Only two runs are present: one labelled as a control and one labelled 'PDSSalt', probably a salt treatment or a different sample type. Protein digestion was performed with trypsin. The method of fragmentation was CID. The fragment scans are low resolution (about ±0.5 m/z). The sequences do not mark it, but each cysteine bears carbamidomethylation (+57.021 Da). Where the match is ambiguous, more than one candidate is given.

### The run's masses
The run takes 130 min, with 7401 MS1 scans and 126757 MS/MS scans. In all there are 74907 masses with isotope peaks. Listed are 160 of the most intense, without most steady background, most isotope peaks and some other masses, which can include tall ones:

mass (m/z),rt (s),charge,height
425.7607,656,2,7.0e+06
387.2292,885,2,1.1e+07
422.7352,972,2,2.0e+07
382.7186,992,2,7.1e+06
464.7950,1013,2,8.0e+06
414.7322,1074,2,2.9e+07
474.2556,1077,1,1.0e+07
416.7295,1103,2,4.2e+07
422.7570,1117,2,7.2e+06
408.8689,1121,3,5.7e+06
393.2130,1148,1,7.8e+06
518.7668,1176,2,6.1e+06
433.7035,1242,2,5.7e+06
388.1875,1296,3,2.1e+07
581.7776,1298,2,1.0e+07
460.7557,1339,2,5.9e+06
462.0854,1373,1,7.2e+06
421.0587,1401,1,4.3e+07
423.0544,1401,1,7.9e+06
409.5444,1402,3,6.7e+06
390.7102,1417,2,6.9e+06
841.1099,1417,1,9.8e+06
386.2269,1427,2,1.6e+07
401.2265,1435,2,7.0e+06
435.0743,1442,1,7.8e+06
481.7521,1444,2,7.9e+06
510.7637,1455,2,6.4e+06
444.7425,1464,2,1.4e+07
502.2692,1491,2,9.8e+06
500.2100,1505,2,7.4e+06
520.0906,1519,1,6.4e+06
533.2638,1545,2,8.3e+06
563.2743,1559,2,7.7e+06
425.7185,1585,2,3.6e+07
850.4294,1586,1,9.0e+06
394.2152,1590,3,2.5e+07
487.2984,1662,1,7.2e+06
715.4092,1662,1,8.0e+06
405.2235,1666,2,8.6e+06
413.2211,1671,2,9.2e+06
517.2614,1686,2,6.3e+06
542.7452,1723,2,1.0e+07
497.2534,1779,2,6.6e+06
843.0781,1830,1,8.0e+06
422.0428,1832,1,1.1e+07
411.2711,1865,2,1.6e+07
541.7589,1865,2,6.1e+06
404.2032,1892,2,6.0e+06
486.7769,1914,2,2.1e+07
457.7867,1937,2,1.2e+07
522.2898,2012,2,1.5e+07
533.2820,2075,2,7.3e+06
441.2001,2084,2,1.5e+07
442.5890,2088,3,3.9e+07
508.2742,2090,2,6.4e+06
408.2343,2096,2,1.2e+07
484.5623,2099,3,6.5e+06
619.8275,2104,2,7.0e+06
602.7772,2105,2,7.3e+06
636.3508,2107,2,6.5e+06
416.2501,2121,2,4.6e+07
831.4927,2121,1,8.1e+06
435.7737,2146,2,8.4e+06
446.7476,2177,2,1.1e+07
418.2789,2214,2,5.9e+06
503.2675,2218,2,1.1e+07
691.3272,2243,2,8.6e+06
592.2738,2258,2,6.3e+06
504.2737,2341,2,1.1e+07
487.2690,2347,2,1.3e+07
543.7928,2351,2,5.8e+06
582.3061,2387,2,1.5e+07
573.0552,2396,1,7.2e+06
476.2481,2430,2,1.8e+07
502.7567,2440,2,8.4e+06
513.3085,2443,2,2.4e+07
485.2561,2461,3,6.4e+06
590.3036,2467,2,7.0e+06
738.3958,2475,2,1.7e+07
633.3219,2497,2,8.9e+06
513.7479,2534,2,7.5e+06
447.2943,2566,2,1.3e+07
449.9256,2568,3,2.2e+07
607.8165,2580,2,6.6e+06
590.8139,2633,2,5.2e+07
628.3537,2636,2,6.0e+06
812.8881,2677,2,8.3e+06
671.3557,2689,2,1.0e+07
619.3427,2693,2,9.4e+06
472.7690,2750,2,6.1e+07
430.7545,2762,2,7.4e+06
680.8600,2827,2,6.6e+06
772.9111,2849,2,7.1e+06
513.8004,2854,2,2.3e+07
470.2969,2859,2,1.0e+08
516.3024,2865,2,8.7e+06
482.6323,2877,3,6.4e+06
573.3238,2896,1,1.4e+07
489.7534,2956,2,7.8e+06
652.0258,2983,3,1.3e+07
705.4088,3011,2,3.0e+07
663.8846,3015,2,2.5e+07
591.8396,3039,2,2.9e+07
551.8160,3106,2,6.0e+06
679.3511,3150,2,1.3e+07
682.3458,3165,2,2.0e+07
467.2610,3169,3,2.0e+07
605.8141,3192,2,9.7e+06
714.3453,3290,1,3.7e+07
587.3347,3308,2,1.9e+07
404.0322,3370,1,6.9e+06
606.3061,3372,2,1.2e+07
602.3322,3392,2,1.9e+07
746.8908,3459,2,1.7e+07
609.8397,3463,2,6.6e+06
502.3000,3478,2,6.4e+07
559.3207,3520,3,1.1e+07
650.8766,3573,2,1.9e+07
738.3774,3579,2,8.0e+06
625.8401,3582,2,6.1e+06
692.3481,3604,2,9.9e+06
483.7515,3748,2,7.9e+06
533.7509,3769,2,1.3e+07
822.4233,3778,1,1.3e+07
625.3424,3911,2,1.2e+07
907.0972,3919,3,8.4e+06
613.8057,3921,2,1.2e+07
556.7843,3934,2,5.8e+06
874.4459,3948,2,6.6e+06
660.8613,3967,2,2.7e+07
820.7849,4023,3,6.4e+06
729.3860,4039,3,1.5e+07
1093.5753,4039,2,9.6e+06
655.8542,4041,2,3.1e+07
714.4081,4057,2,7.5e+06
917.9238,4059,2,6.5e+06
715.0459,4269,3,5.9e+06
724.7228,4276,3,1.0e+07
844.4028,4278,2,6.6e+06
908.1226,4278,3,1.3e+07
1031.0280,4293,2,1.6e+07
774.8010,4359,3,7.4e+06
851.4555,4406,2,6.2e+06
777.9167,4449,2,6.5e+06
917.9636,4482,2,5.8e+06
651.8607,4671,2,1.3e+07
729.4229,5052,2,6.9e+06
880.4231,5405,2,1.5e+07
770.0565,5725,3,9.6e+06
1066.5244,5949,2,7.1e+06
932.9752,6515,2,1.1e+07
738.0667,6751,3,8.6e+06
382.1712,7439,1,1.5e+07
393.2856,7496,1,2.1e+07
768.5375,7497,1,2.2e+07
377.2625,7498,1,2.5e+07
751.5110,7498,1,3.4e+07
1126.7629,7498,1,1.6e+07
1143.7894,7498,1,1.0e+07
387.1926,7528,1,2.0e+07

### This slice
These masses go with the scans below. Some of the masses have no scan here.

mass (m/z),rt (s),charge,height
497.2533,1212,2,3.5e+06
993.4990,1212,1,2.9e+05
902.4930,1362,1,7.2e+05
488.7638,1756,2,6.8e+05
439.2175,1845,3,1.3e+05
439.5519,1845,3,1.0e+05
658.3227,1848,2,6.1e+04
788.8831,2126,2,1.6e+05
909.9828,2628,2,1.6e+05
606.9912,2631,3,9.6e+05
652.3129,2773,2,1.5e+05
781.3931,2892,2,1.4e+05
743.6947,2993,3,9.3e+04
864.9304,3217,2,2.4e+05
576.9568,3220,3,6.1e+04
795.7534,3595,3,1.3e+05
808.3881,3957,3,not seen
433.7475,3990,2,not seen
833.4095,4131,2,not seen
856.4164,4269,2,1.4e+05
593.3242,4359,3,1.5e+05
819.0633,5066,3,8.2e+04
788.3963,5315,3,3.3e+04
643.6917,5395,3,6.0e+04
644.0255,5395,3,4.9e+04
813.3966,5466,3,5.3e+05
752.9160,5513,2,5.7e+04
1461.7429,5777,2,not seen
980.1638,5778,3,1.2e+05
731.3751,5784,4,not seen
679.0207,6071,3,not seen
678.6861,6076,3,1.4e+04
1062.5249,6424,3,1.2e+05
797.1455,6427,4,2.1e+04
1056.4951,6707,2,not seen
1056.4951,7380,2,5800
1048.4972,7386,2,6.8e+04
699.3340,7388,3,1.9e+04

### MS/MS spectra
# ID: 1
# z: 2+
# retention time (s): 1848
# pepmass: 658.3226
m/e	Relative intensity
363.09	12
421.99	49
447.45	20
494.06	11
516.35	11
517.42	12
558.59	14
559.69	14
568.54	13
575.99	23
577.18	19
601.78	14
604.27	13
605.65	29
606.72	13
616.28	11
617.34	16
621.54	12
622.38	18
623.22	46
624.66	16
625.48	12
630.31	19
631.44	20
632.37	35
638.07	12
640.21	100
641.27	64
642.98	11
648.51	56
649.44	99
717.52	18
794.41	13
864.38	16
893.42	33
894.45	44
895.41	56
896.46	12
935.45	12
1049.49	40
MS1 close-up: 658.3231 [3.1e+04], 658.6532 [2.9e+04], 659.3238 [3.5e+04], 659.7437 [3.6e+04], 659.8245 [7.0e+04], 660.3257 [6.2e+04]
Putative peptide: HENAFLSAEAAR
Conf.: 0.99
Assigned peaks:
* 517.42 = y5
* 604.27 = y6
* 717.52 = y7
* 864.38 = y8
* 935.45 = y9
* 1049.49 = y10
* 363.09 = b3-H2O
* 649.44 = p-H2O^2+

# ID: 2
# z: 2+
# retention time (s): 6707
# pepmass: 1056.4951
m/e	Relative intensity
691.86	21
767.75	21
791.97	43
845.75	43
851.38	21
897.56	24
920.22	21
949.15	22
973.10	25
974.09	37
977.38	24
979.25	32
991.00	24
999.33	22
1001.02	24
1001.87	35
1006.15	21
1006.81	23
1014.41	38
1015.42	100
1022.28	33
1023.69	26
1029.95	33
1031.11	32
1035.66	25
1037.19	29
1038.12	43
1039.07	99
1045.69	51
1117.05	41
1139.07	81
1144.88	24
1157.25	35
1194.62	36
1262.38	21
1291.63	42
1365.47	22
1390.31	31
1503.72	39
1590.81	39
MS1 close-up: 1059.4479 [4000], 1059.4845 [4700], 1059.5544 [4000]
Putative peptide: (+42.01)-SSSAM(+15.99)DAIVELVELSESMR
Conf.: 0.90
Assigned peaks:
* 851.38 = y7
* 1291.63 = y11
* 1590.81 = y14
* 1503.72 = b14

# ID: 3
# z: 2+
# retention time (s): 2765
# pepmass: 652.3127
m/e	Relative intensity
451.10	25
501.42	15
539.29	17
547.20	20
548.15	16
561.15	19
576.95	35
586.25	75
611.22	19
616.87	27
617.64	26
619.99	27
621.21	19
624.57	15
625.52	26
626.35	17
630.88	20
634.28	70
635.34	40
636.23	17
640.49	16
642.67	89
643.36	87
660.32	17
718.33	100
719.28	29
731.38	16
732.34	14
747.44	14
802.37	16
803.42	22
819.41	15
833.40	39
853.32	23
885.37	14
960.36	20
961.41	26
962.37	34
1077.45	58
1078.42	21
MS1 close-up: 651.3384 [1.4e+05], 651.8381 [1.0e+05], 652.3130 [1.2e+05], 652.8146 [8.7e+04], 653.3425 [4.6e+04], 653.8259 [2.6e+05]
Putative peptide: LLDEDPAVM(+15.99)ER
Conf.: 0.99
Assigned peaks:
* 451.10 = y3
* 718.33 = y6
* 833.40 = y7
* 962.37 = y8
* 1077.45 = y9
* 539.29 = y9^2+
* 586.25 = b5
* 853.32 = b8
* 643.36 = p-H2O^2+
* 719.28 = y6 isotope
* 1078.42 = y9 isotope

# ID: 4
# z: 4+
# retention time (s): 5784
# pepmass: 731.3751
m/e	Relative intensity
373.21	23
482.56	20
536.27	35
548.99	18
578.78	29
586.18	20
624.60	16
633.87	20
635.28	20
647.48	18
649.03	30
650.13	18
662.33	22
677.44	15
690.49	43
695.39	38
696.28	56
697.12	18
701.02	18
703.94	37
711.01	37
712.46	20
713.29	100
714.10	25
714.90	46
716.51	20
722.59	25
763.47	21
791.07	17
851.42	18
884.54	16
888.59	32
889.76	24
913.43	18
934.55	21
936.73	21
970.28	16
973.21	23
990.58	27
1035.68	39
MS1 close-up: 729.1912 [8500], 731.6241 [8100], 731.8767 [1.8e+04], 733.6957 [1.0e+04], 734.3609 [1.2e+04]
Putative peptide: VIENANVIMATYEDVLLGDVQVYPEK
Conf.: 0.90
Assigned peaks:
* 373.21 = y3
* 536.27 = y4
* 635.28 = y5
* 763.47 = y6
* 934.55 = y16^2+
* 970.28 = y17^2+
* 1035.68 = y18^2+
* 888.59 = b16^2+

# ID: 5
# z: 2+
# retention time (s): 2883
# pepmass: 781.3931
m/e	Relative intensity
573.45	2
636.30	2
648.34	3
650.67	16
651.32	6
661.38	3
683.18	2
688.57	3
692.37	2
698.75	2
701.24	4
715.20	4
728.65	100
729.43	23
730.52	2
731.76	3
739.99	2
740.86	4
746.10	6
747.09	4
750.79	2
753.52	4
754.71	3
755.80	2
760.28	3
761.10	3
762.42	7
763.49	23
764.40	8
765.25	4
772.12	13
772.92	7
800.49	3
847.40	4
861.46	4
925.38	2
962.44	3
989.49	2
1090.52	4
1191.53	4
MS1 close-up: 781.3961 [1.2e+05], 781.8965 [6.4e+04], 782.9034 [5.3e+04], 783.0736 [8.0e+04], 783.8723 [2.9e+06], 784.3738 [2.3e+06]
Putative peptide: AAEVTTQVNSWVEK
Conf.: 0.99
Assigned peaks:
* 648.34 = y5
* 762.42 = y6
* 861.46 = y7
* 989.49 = y8
* 1090.52 = y9
* 1191.53 = y10
* 573.45 = b6
* 701.24 = b7
* 800.49 = b8
* 772.12 = p-H2O^2+

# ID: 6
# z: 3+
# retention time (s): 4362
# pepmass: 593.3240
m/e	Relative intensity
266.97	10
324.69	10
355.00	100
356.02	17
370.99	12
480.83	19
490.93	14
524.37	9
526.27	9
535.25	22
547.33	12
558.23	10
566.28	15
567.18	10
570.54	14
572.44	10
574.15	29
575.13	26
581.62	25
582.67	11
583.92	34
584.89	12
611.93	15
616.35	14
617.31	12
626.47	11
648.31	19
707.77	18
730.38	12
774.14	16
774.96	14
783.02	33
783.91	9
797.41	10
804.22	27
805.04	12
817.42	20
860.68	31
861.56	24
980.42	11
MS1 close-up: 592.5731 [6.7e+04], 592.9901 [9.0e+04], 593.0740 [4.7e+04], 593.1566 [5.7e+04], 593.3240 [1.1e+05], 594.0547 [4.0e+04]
Putative peptide: VIEALASLYSNPVLCK as its M+1 isotope
Conf.: 0.90
Assigned peaks:
* 616.35 = y5
* 730.38 = y6
* 817.42 = y7
* 980.42 = y8
* 490.93 = y8^2+
* 547.33 = y9^2+
* 626.47 = y11^2+
* 783.02 = y14^2+
* 526.27 = b5
* 797.41 = b8
* 480.83 = b9^2+
* 524.37 = b10^2+
* 572.44 = b11-H2O^2+

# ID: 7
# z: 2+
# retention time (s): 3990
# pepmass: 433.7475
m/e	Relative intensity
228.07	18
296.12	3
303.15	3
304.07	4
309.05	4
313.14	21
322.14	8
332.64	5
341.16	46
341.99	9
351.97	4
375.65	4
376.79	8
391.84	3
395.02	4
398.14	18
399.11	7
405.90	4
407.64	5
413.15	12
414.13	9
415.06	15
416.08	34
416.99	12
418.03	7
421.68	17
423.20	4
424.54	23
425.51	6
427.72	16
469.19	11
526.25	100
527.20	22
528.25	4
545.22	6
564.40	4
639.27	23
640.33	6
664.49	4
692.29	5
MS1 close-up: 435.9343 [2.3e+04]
Putative peptide: GGLLGFFR
Conf.: 0.99
Assigned peaks:
* 322.14 = y2
* 469.19 = y3
* 526.25 = y4
* 639.27 = y5
* 376.79 = y6^2+
* 228.07 = b3
* 341.16 = b4
* 398.14 = b5
* 545.22 = b6
* 692.29 = b7
* 304.07 = y2-H2O
* 313.14 = a4
* 424.54 = p-H2O^2+
* 640.33 = y5 isotope

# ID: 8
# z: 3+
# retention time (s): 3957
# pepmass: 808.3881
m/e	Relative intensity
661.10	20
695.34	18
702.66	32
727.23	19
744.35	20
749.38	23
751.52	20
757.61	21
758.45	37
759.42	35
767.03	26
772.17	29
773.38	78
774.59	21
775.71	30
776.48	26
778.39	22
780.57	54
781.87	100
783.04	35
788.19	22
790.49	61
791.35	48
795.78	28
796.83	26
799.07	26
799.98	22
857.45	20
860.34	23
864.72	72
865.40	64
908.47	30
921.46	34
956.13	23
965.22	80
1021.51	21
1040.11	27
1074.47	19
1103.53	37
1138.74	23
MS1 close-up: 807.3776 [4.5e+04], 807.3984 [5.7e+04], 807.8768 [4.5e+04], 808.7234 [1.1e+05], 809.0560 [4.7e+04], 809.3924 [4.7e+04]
Putative peptide: FAYISLGRPDYFEDSDTVATR
Conf.: 0.90
Assigned peaks:
* 749.38 = y7
* 758.45 = y13^2+
* 921.46 = y16^2+
* 965.22 = y17^2+
* 1021.51 = y18^2+
* 1138.74 = y20^2+
* 695.34 = b6
* 908.47 = b8
* 780.57 = b13^2+
* 1074.47 = b19^2+
* 864.72 = y15^2+ or y8

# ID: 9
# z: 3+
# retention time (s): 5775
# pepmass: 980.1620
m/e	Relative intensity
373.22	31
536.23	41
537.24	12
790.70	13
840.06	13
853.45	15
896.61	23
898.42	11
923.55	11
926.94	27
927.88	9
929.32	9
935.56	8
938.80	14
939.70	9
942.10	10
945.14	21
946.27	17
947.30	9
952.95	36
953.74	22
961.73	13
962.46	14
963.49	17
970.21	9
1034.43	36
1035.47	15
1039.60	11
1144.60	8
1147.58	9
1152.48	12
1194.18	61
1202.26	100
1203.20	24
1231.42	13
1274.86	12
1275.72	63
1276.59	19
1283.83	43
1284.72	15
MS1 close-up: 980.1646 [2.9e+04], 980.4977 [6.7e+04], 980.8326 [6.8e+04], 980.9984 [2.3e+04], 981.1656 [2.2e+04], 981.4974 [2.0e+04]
Relative to scan 4, this peptide measures about 15.99 Da heavier. Recurring here: that scan's y3, y4 and y17^2+. Shifted by that mass, divided by the ion's charge: scan 4's b16^2+ to 896.61.
Putative peptide: VIENANVIM(+15.99)ATYEDVLLGDVQVYPEK
Conf.: 0.60
Competing matches: something unlisted [0.40]
Assigned peaks:
* 373.22 = y3
* 536.23 = y4
* 1034.43 = y9
* 1147.58 = y10
* 970.21 = y17^2+
* 853.45 = b8
* 790.70 = b14^2+
* 840.06 = b15^2+
* 896.61 = b16^2+
* 952.95 = b17^2+
* 1152.48 = b21^2+
* 1202.26 = b22^2+
* 1283.83 = b23^2+
* 1274.86 = b23-H2O^2+
* 1144.60 = a11
* 537.24 = y4 isotope
* 1035.47 = y9 isotope

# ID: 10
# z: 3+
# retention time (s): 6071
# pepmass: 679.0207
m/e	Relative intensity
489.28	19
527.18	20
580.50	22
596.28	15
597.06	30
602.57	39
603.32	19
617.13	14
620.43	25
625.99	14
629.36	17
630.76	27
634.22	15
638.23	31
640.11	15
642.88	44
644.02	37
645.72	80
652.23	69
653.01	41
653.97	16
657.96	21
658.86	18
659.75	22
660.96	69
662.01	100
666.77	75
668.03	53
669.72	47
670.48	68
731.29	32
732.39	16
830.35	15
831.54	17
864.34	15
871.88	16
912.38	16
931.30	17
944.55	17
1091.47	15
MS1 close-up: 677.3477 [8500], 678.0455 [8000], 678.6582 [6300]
Putative peptide: IQFVDEVMELVELDNLK as its M+1 isotope
Conf.: 0.99
Assigned peaks:
* 489.28 = y4
* 731.29 = y6
* 830.35 = y7
* 603.32 = b5
* 1091.47 = b9
* 602.57 = y10^2+ or y5
* 652.23 = y11^2+ or b11^2+
* 944.55 = b16^2+ or b8-H2O

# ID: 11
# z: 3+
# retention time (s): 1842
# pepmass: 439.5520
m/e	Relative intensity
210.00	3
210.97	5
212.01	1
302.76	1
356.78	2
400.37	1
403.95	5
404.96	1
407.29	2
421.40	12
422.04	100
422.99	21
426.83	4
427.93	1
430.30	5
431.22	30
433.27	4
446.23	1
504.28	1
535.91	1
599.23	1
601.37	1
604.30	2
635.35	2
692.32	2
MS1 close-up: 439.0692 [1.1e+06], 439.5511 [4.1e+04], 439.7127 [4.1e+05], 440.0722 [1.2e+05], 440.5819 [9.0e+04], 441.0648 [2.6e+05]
Putative peptide: HENAFLSAEAAR as its M+1 isotope
Conf.: 0.80
Competing matches: something unlisted [0.20]
Assigned peaks:
* 604.30 = y6
* 356.78 = b6^2+
* 426.83 = b8-H2O^2+

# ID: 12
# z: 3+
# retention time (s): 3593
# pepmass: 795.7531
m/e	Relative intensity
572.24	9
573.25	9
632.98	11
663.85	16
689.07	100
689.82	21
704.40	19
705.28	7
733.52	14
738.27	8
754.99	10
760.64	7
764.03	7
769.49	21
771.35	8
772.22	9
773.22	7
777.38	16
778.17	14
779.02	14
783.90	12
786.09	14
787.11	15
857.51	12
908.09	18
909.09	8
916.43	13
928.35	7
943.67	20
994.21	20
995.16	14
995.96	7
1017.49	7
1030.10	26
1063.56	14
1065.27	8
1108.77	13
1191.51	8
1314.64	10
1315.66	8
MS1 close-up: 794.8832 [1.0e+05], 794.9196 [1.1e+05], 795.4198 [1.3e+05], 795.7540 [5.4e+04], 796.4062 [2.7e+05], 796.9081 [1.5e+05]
Putative peptide: APSAATATGFLTVHVQEQSELVK as its M+1 isotope
Conf.: 0.90
Assigned peaks:
* 572.24 = y15^3+
* 908.09 = y16^2+
* 943.67 = y17^2+
* 994.21 = y18^2+
* 1065.27 = y20^2+
* 1108.77 = y21^2+
* 777.38 = b16^2+
* 857.51 = y15^2+ or b10-H2O

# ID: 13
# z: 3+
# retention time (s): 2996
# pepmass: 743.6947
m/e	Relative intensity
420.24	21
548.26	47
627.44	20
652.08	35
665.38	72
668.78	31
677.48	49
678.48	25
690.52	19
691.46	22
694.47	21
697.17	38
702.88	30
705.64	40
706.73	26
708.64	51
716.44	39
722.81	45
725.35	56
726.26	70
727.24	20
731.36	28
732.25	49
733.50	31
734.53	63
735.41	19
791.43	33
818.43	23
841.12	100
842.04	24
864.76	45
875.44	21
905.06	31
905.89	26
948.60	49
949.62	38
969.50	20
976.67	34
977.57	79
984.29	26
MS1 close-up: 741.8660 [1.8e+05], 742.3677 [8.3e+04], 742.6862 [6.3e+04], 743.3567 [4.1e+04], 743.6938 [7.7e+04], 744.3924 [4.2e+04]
Putative peptide: SHMQIVQEVEATGGNVGASASR as its M+1 isotope
Conf.: 0.90
Assigned peaks:
* 420.24 = y4
* 548.26 = y6
* 818.43 = y9
* 875.44 = y10
* 976.67 = y11
* 702.88 = y15^2+
* 677.48 = b12^2+
* 705.64 = b13^2+
* 734.53 = b14^2+
* 791.43 = b15^2+
* 841.12 = b16^2+
* 905.06 = b18^2+
* 948.60 = b19^2+
* 984.29 = b20^2+

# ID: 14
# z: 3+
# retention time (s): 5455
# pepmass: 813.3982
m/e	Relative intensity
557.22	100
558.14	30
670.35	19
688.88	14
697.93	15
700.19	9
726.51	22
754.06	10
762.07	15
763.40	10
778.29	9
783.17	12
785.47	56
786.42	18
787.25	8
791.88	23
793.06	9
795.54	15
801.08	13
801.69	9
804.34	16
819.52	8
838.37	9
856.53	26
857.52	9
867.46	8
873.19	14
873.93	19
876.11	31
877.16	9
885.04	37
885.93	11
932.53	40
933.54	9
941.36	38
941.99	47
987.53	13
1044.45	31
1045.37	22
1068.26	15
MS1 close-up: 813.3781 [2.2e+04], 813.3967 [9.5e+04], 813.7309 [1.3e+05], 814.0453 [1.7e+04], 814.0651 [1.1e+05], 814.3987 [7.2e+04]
Putative peptide: VDKETMDMLAFLGMADLPGVER
Conf.: 0.90
Assigned peaks:
* 557.22 = y5
* 670.35 = y6
* 785.47 = y7
* 856.53 = y8
* 987.53 = y9
* 1044.45 = y10
* 697.93 = b12^2+
* 726.51 = b13^2+
* 791.88 = b14^2+
* 885.04 = b16^2+
* 941.36 = b17^2+
* 1068.26 = b20^2+
* 876.11 = b16-H2O^2+
* 932.53 = b17-H2O^2+ or b8-H2O
* 558.14 = y5 isotope
* 786.42 = y7 isotope
* 857.52 = y8 isotope
* 1045.37 = y10 isotope

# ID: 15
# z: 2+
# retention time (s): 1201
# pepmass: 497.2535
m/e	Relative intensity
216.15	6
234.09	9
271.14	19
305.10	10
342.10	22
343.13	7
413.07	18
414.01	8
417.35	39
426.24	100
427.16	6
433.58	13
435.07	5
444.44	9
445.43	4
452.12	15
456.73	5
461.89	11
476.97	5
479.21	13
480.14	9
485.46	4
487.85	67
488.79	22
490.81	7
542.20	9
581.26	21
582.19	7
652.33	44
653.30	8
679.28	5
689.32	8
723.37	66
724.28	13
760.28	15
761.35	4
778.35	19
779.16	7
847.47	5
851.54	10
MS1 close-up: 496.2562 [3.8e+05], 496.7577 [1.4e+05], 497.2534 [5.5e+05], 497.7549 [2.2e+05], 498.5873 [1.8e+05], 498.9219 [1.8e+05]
Putative peptide: AAQAAEFASK
Conf.: 0.99
Assigned peaks:
* 234.09 = y2
* 305.10 = y3
* 452.12 = y4
* 581.26 = y5
* 652.33 = y6
* 723.37 = y7
* 426.24 = y8^2+
* 461.89 = y9^2+
* 271.14 = b3
* 342.10 = b4
* 413.07 = b5
* 542.20 = b6
* 689.32 = b7
* 760.28 = b8
* 847.47 = b9
* 216.15 = y2-H2O
* 417.35 = y8-H2O^2+
* 487.85 = p-H2O^2+
* 582.19 = y5 isotope
* 653.30 = y6 isotope
* 724.28 = y7 isotope
* 761.35 = b8 isotope

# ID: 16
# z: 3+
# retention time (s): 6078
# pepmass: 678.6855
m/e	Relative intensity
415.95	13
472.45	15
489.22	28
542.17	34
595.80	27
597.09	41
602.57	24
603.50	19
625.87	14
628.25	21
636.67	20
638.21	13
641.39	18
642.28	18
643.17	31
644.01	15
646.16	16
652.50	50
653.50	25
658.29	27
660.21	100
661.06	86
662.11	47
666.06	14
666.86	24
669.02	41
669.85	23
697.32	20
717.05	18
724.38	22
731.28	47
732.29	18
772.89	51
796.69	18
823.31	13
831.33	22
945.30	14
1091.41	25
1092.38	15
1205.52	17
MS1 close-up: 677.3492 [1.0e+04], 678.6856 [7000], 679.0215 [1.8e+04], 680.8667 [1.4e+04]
Putative peptide: IQFVDEVMELVELDNLK
Conf.: 0.99
Assigned peaks:
* 489.22 = y4
* 731.28 = y6
* 472.45 = y8^2+
* 823.31 = y14^2+
* 831.33 = b7
* 1091.41 = b9
* 652.50 = b11^2+
* 717.05 = b12^2+
* 602.57 = y10^2+ or b10^2+
* 1092.38 = b9 isotope

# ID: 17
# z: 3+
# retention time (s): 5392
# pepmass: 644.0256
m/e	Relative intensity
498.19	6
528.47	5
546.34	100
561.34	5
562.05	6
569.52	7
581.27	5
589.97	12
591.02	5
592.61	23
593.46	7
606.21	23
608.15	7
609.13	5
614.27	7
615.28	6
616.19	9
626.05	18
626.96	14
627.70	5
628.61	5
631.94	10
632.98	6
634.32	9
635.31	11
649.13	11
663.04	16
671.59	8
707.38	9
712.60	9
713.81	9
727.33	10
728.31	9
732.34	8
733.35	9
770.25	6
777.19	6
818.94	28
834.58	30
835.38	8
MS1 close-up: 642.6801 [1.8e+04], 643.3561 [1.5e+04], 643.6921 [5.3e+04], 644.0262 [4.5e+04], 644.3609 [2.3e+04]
Putative peptide: EYPLELKPLLYAFGFK as its M+2 isotope
Conf.: 0.99
Assigned peaks:
* 498.19 = y4
* 732.34 = y6
* 528.47 = y9^2+
* 592.61 = y10^2+
* 649.13 = y11^2+
* 818.94 = y14^2+
* 546.34 = y14^3+
* 614.27 = b5-H2O
* 727.33 = b6-H2O
* 589.97 = b10-H2O^2+

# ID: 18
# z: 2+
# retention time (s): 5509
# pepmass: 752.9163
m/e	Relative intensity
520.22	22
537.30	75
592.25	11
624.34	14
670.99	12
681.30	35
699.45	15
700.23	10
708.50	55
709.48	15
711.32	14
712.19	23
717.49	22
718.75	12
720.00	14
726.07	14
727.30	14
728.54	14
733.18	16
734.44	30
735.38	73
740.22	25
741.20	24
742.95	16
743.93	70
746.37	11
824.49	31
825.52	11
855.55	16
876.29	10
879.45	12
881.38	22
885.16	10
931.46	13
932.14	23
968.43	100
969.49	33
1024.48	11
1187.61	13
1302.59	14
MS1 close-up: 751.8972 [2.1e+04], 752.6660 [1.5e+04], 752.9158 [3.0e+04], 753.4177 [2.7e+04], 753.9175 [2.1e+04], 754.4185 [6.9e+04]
Putative peptide: LNPLVSSLSLYDIA
Conf.: 0.99
Assigned peaks:
* 681.30 = y6
* 881.38 = y8
* 968.43 = y9
* 537.30 = b5
* 624.34 = b6
* 711.32 = b7
* 824.49 = b8
* 1024.48 = b10
* 1187.61 = b11
* 1302.59 = b12
* 520.22 = b5-NH3
* 743.93 = p-H2O^2+
* 825.52 = b8 isotope
* 969.49 = y9 isotope

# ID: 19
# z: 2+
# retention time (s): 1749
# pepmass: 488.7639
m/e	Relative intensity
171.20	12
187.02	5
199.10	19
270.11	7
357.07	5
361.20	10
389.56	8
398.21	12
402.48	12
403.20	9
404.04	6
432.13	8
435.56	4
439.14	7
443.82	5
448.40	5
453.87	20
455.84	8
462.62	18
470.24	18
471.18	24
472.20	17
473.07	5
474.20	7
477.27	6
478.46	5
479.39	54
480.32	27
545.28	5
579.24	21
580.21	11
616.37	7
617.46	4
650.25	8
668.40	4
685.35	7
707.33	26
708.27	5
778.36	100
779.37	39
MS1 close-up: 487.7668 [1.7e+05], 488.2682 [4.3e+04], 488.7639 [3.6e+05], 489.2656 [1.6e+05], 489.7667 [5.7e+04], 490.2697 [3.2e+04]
Putative peptide: VVAGAFAGER
Conf.: 0.99
Assigned peaks:
* 361.20 = y3
* 432.13 = y4
* 579.24 = y5
* 650.25 = y6
* 707.33 = y7
* 778.36 = y8
* 389.56 = y8^2+
* 439.14 = y9^2+
* 199.10 = b2
* 270.11 = b3
* 398.21 = b5
* 545.28 = b6
* 616.37 = b7
* 171.20 = a2
* 479.39 = p-H2O^2+
* 708.27 = y7 isotope
* 779.37 = y8 isotope

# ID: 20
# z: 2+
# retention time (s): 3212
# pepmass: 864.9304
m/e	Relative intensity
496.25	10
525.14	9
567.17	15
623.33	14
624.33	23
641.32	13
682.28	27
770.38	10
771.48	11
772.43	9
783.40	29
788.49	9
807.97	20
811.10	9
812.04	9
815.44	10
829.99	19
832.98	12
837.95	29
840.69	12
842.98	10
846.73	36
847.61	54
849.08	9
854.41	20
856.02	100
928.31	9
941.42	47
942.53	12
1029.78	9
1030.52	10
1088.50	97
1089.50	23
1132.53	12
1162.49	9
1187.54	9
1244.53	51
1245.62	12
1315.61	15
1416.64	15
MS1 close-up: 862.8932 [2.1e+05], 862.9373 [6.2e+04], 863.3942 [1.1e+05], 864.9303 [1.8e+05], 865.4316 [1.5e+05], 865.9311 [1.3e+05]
Putative peptide: QLATAGVFSATDAGTYR
Conf.: 0.99
Assigned peaks:
* 496.25 = y4
* 567.17 = y5
* 682.28 = y6
* 783.40 = y7
* 854.41 = y8
* 941.42 = y9
* 1088.50 = y10
* 1187.54 = y11
* 1244.53 = y12
* 1315.61 = y13
* 1416.64 = y14
* 641.32 = b7
* 788.49 = b8
* 1162.49 = b12
* 623.33 = b7-H2O
* 624.33 = b7-NH3
* 770.38 = b8-H2O
* 771.48 = b8-NH3
* 1030.52 = b11-NH3
* 856.02 = p-H2O^2+
* 942.53 = y9 isotope
* 1089.50 = y10 isotope
* 1245.62 = y12 isotope

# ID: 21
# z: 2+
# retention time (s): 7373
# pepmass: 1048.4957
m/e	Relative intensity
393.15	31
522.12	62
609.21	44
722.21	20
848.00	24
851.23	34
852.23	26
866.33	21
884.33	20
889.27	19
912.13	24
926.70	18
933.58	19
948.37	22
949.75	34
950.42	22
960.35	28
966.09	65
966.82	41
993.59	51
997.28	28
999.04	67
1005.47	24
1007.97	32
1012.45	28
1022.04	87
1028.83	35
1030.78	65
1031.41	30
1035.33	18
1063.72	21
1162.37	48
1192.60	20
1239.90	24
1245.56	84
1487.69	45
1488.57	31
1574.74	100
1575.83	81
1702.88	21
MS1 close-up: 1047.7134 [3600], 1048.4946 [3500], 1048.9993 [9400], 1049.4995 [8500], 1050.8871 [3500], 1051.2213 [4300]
Putative peptide: (+42.01)-SSSAMDAIVELVELSESMR
Conf.: 0.90
Assigned peaks:
* 393.15 = y3
* 522.12 = y4
* 609.21 = y5
* 722.21 = y6
* 851.23 = y7
* 950.42 = y8
* 1192.60 = y10
* 1245.56 = b12
* 1487.69 = b14
* 1574.74 = b15
* 1005.47 = a10
* 1488.57 = b14 isotope
* 1575.83 = b15 isotope

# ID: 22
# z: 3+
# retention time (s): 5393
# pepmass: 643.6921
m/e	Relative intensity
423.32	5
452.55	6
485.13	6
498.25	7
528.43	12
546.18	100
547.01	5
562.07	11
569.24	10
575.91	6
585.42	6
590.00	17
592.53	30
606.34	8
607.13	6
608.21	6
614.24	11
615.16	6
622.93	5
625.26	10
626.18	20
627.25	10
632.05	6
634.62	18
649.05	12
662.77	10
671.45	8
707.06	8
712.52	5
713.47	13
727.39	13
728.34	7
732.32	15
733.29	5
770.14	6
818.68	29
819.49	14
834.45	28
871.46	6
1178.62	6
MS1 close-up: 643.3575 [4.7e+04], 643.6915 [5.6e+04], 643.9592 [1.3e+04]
Putative peptide: EYPLELKPLLYAFGFK as its M+1 isotope
Conf.: 0.99
Assigned peaks:
* 498.25 = y4
* 569.24 = y5
* 732.32 = y6
* 423.32 = y7^2+
* 528.43 = y9^2+
* 592.53 = y10^2+
* 649.05 = y11^2+
* 713.47 = y12^2+
* 770.14 = y13^2+
* 818.68 = y14^2+
* 546.18 = y14^3+
* 632.05 = b5
* 485.13 = b4-H2O
* 614.24 = b5-H2O
* 727.39 = b6-H2O
* 1178.62 = b10-H2O
* 590.00 = b10-H2O^2+
* 671.45 = b11-H2O^2+
* 707.06 = b12-H2O^2+
* 728.34 = b6-H2O isotope
* 733.29 = y6 isotope

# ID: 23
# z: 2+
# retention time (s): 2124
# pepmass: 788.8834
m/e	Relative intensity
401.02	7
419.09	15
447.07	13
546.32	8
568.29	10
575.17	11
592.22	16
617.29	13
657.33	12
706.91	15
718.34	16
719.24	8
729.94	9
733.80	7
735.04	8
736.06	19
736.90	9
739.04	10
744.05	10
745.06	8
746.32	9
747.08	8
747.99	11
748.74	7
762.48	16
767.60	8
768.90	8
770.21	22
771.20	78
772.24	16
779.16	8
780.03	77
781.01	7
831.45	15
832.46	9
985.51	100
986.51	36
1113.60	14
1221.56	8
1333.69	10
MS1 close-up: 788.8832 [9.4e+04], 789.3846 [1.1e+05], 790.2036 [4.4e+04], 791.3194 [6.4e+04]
Putative peptide: QDGYQPVATAEGVNK
Conf.: 0.90
Assigned peaks:
* 546.32 = y5
* 617.29 = y6
* 718.34 = y7
* 985.51 = y10
* 1113.60 = y11
* 1333.69 = y13
* 592.22 = b5
* 447.07 = b4-NH3
* 575.17 = b5-NH3
* 780.03 = p-H2O^2+
* 719.24 = y7 isotope
* 986.51 = y10 isotope

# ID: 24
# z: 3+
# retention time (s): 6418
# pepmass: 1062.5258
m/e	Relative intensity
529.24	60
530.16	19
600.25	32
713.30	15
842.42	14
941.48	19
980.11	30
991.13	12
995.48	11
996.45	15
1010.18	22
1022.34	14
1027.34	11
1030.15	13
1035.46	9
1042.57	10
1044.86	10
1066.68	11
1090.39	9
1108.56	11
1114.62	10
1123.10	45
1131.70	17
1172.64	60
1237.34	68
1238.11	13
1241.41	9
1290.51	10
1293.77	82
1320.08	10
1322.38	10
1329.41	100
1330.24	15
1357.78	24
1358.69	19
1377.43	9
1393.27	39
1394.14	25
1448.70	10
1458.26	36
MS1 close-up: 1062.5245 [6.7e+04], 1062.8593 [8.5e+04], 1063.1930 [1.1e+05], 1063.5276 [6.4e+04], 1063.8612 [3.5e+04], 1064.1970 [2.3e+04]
Putative peptide: ALTDCLNSSQEASAQEALELLVELAGAEPR
Conf.: 0.90
Assigned peaks:
* 529.24 = y5
* 600.25 = y6
* 713.30 = y7
* 842.42 = y8
* 941.48 = y9
* 1090.39 = b10
* 1290.51 = b12
* 1377.43 = b13
* 1010.18 = b19^2+
* 1066.68 = b20^2+
* 1123.10 = b21^2+
* 1172.64 = b22^2+
* 1237.34 = b23^2+
* 1293.77 = b24^2+
* 1329.41 = b25^2+
* 1357.78 = b26^2+
* 1320.08 = b25-H2O^2+
* 1393.27 = y26^2+ or b27^2+
* 1448.70 = b14 or b28-H2O^2+
* 530.16 = y5 isotope

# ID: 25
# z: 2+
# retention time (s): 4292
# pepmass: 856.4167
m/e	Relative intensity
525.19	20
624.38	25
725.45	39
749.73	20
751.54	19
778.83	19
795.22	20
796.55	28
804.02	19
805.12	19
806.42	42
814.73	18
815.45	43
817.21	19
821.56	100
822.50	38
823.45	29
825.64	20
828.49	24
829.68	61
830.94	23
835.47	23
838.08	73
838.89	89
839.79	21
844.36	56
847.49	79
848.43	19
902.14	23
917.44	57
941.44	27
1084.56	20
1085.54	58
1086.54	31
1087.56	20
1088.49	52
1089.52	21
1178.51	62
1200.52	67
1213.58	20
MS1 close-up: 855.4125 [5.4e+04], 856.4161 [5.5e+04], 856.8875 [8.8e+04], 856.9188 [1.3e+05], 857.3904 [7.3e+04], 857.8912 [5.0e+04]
Compared with scan 20, the neutral mass is about 17.03 Da lighter. Recurring here: scan 20's y9 and y10. Shifted by that mass: scan 20's b7 to 624.38.
Putative peptide: (-17.03)-QLATAGVFSATDAGTYR
Conf.: 0.60
Competing matches: something unlisted [0.40]
Assigned peaks:
* 941.44 = y9
* 1088.49 = y10
* 525.19 = b6
* 624.38 = b7
* 847.49 = p-H2O^2+
* 1089.52 = y10 isotope

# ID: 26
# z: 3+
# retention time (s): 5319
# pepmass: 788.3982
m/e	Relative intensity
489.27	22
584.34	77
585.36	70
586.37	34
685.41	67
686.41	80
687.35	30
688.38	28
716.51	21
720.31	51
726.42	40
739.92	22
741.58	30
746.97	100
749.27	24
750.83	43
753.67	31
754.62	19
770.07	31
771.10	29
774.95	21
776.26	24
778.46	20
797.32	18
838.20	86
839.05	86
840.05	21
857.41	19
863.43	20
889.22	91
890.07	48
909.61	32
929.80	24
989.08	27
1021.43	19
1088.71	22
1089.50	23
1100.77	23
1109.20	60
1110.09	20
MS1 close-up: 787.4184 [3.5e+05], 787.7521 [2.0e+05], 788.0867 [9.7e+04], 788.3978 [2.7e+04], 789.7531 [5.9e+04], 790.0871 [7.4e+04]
Putative peptide: LSGETTVQNAVTEVAAM(+15.99)VGENVK
Conf.: 0.60
Competing matches: something unlisted [0.40]
Assigned peaks:
* 489.27 = y4
* 863.43 = y8
* 838.20 = y16^2+
* 989.08 = y19^2+
* 750.83 = b15^2+
* 909.61 = b18^2+
* 1109.20 = b22^2+

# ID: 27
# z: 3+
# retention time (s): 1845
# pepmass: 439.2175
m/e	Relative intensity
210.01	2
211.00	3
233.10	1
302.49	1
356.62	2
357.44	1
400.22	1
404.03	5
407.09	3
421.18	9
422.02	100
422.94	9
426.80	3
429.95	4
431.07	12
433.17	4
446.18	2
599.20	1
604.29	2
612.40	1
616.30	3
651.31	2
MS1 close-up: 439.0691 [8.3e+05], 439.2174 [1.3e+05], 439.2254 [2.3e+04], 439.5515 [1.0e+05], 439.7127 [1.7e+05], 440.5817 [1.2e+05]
Putative peptide: HENAFLSAEAAR
Conf.: 0.90
Assigned peaks:
* 604.29 = y6
* 426.80 = b8-H2O^2+

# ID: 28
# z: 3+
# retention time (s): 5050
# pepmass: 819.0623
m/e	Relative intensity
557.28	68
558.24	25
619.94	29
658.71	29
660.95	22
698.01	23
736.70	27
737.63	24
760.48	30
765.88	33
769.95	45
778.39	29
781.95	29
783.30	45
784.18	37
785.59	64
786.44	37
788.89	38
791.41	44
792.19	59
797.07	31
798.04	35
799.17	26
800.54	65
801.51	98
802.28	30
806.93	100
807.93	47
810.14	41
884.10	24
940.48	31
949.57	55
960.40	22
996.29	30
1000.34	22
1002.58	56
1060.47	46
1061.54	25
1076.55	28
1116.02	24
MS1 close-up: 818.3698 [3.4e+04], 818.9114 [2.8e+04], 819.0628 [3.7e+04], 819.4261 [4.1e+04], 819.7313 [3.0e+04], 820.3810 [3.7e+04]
Putative peptide: VDKETMDMLAFLGM(+15.99)ADLPGVER as its M+1 isotope
Conf.: 0.60
Competing matches: something unlisted [0.40]
Assigned peaks:
* 557.28 = y5
* 785.59 = y7
* 1060.47 = y10
* 660.95 = y12^2+
* 698.01 = b12^2+
* 949.57 = b17^2+
* 884.10 = b16-H2O^2+
* 558.24 = y5 isotope
* 786.44 = y7 isotope
* 1061.54 = y10 isotope

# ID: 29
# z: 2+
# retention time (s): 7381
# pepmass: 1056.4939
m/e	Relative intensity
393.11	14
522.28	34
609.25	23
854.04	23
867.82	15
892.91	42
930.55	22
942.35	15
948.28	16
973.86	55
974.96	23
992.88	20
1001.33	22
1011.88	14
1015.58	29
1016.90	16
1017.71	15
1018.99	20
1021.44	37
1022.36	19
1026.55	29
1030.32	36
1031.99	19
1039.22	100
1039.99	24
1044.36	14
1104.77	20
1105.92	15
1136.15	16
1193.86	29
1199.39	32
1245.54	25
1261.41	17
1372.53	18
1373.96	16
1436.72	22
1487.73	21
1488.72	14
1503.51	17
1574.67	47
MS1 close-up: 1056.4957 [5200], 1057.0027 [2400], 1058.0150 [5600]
Relative to scan 21, the neutral mass is about 16.00 Da heavier. Recurring here: scan 21's y3 and y5. Moved by the same mass: scan 21's b12 to 1261.41, b14 to 1503.51.
Putative peptide: (+42.01)-SSSAM(+15.99)DAIVELVELSESMR
Conf.: 0.70
Competing matches: (+42.01)-SSSAMDAIVELVELSESM(+15.99)R [0.20]
Assigned peaks, assuming the first:
* 393.11 = y3
* 609.25 = y5
* 1261.41 = b12
* 1503.51 = b14
* 1372.53 = b13-H2O
* 522.28 = y4 or b5

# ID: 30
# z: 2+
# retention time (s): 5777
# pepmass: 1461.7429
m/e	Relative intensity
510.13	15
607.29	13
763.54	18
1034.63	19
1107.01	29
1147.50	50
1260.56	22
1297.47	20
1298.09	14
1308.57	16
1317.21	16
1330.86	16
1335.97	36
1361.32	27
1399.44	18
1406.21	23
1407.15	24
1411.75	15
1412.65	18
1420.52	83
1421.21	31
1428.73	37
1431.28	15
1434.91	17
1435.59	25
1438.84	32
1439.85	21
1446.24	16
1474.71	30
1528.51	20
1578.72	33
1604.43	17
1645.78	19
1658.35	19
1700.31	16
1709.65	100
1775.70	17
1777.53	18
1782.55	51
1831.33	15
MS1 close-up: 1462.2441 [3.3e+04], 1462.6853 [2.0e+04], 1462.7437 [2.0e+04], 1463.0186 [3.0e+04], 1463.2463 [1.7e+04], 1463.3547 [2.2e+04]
Putative peptide: VIENANVIMATYEDVLLGDVQVYPEK
Conf.: 0.60
Competing matches: something unlisted [0.40]
Assigned peaks:
* 763.54 = y6
* 1034.63 = y9
* 1147.50 = y10
* 1260.56 = y11
* 1474.71 = y13
* 1412.65 = y25^2+
* 1775.70 = b16
* 510.13 = b5-NH3
* 1645.78 = b15-NH3

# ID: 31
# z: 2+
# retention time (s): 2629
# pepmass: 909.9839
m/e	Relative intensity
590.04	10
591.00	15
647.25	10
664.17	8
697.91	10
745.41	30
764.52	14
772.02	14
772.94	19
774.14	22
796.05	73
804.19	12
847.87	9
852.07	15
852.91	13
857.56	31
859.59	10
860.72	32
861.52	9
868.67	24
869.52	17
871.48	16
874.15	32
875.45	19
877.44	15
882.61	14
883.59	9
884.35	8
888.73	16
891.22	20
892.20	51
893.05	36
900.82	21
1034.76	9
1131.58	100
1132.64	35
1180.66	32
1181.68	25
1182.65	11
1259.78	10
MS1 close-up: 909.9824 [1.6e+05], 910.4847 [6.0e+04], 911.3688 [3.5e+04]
Putative peptide: IDTTEKPGQFSNQILK
Conf.: 0.85
Competing matches: something unlisted [0.15]
Assigned peaks:
* 1034.76 = y9
* 1131.58 = y10
* 1259.78 = y11
* 745.41 = y13^2+
* 796.05 = y14^2+
* 900.82 = p-H2O^2+
* 1132.64 = y10 isotope

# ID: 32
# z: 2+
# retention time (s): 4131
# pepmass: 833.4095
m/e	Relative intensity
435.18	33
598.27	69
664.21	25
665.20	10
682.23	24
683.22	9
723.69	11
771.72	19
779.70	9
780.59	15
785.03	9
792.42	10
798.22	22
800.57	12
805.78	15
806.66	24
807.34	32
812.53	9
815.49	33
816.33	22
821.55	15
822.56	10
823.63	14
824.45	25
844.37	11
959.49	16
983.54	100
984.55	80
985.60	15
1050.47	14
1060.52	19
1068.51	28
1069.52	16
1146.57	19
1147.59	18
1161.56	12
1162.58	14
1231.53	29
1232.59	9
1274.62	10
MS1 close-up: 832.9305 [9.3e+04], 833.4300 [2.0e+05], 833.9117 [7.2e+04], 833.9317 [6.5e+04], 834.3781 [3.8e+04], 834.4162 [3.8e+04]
Putative peptide: YVELTTDFVYPYR
Conf.: 0.99
Assigned peaks:
* 435.18 = y3
* 598.27 = y4
* 844.37 = y6
* 959.49 = y7
* 1060.52 = y8
* 1161.56 = y9
* 1274.62 = y10
* 1068.51 = b9
* 1231.53 = b10
* 1050.47 = b9-H2O
* 824.45 = p-H2O^2+
* 1069.52 = b9 isotope
* 1232.59 = b10 isotope

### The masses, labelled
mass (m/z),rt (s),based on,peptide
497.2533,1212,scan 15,AAQAAEFASK
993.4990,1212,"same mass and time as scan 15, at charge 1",AAQAAEFASK
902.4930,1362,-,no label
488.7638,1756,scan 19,VVAGAFAGER
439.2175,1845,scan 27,HENAFLSAEAAR
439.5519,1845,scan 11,HENAFLSAEAAR as its M+1 isotope (uncertain)
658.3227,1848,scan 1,HENAFLSAEAAR
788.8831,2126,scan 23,QDGYQPVATAEGVNK
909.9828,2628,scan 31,IDTTEKPGQFSNQILK
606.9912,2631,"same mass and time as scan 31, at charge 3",IDTTEKPGQFSNQILK
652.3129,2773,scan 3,LLDEDPAVM(+15.99)ER
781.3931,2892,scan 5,AAEVTTQVNSWVEK
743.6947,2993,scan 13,SHMQIVQEVEATGGNVGASASR as its M+1 isotope
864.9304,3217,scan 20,QLATAGVFSATDAGTYR
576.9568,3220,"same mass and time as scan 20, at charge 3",QLATAGVFSATDAGTYR
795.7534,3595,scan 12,APSAATATGFLTVHVQEQSELVK as its M+1 isotope
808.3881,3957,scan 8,FAYISLGRPDYFEDSDTVATR
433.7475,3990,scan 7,GGLLGFFR
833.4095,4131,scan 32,YVELTTDFVYPYR
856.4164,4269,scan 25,(-17.03)-QLATAGVFSATDAGTYR (uncertain)
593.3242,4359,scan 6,VIEALASLYSNPVLCK as its M+1 isotope
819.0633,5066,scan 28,VDKETMDMLAFLGM(+15.99)ADLPGVER as its M+1 isotope (uncertain)
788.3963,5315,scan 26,LSGETTVQNAVTEVAAM(+15.99)VGENVK (uncertain)
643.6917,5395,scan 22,EYPLELKPLLYAFGFK as its M+1 isotope
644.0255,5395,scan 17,EYPLELKPLLYAFGFK as its M+2 isotope
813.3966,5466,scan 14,VDKETMDMLAFLGMADLPGVER
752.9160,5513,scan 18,LNPLVSSLSLYDIA
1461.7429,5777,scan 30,VIENANVIMATYEDVLLGDVQVYPEK (uncertain)
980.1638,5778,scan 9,VIENANVIM(+15.99)ATYEDVLLGDVQVYPEK (uncertain)
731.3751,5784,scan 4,VIENANVIMATYEDVLLGDVQVYPEK
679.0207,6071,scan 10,IQFVDEVMELVELDNLK as its M+1 isotope
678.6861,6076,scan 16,IQFVDEVMELVELDNLK
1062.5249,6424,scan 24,ALTDCLNSSQEASAQEALELLVELAGAEPR
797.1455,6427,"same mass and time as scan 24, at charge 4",ALTDCLNSSQEASAQEALELLVELAGAEPR
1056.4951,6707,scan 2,(+42.01)-SSSAM(+15.99)DAIVELVELSESMR
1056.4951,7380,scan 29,(+42.01)-SSSAM(+15.99)DAIVELVELSESMR (site uncertain)
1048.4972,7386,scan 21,(+42.01)-SSSAMDAIVELVELSESMR
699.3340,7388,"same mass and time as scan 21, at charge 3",(+42.01)-SSSAMDAIVELVELSESMR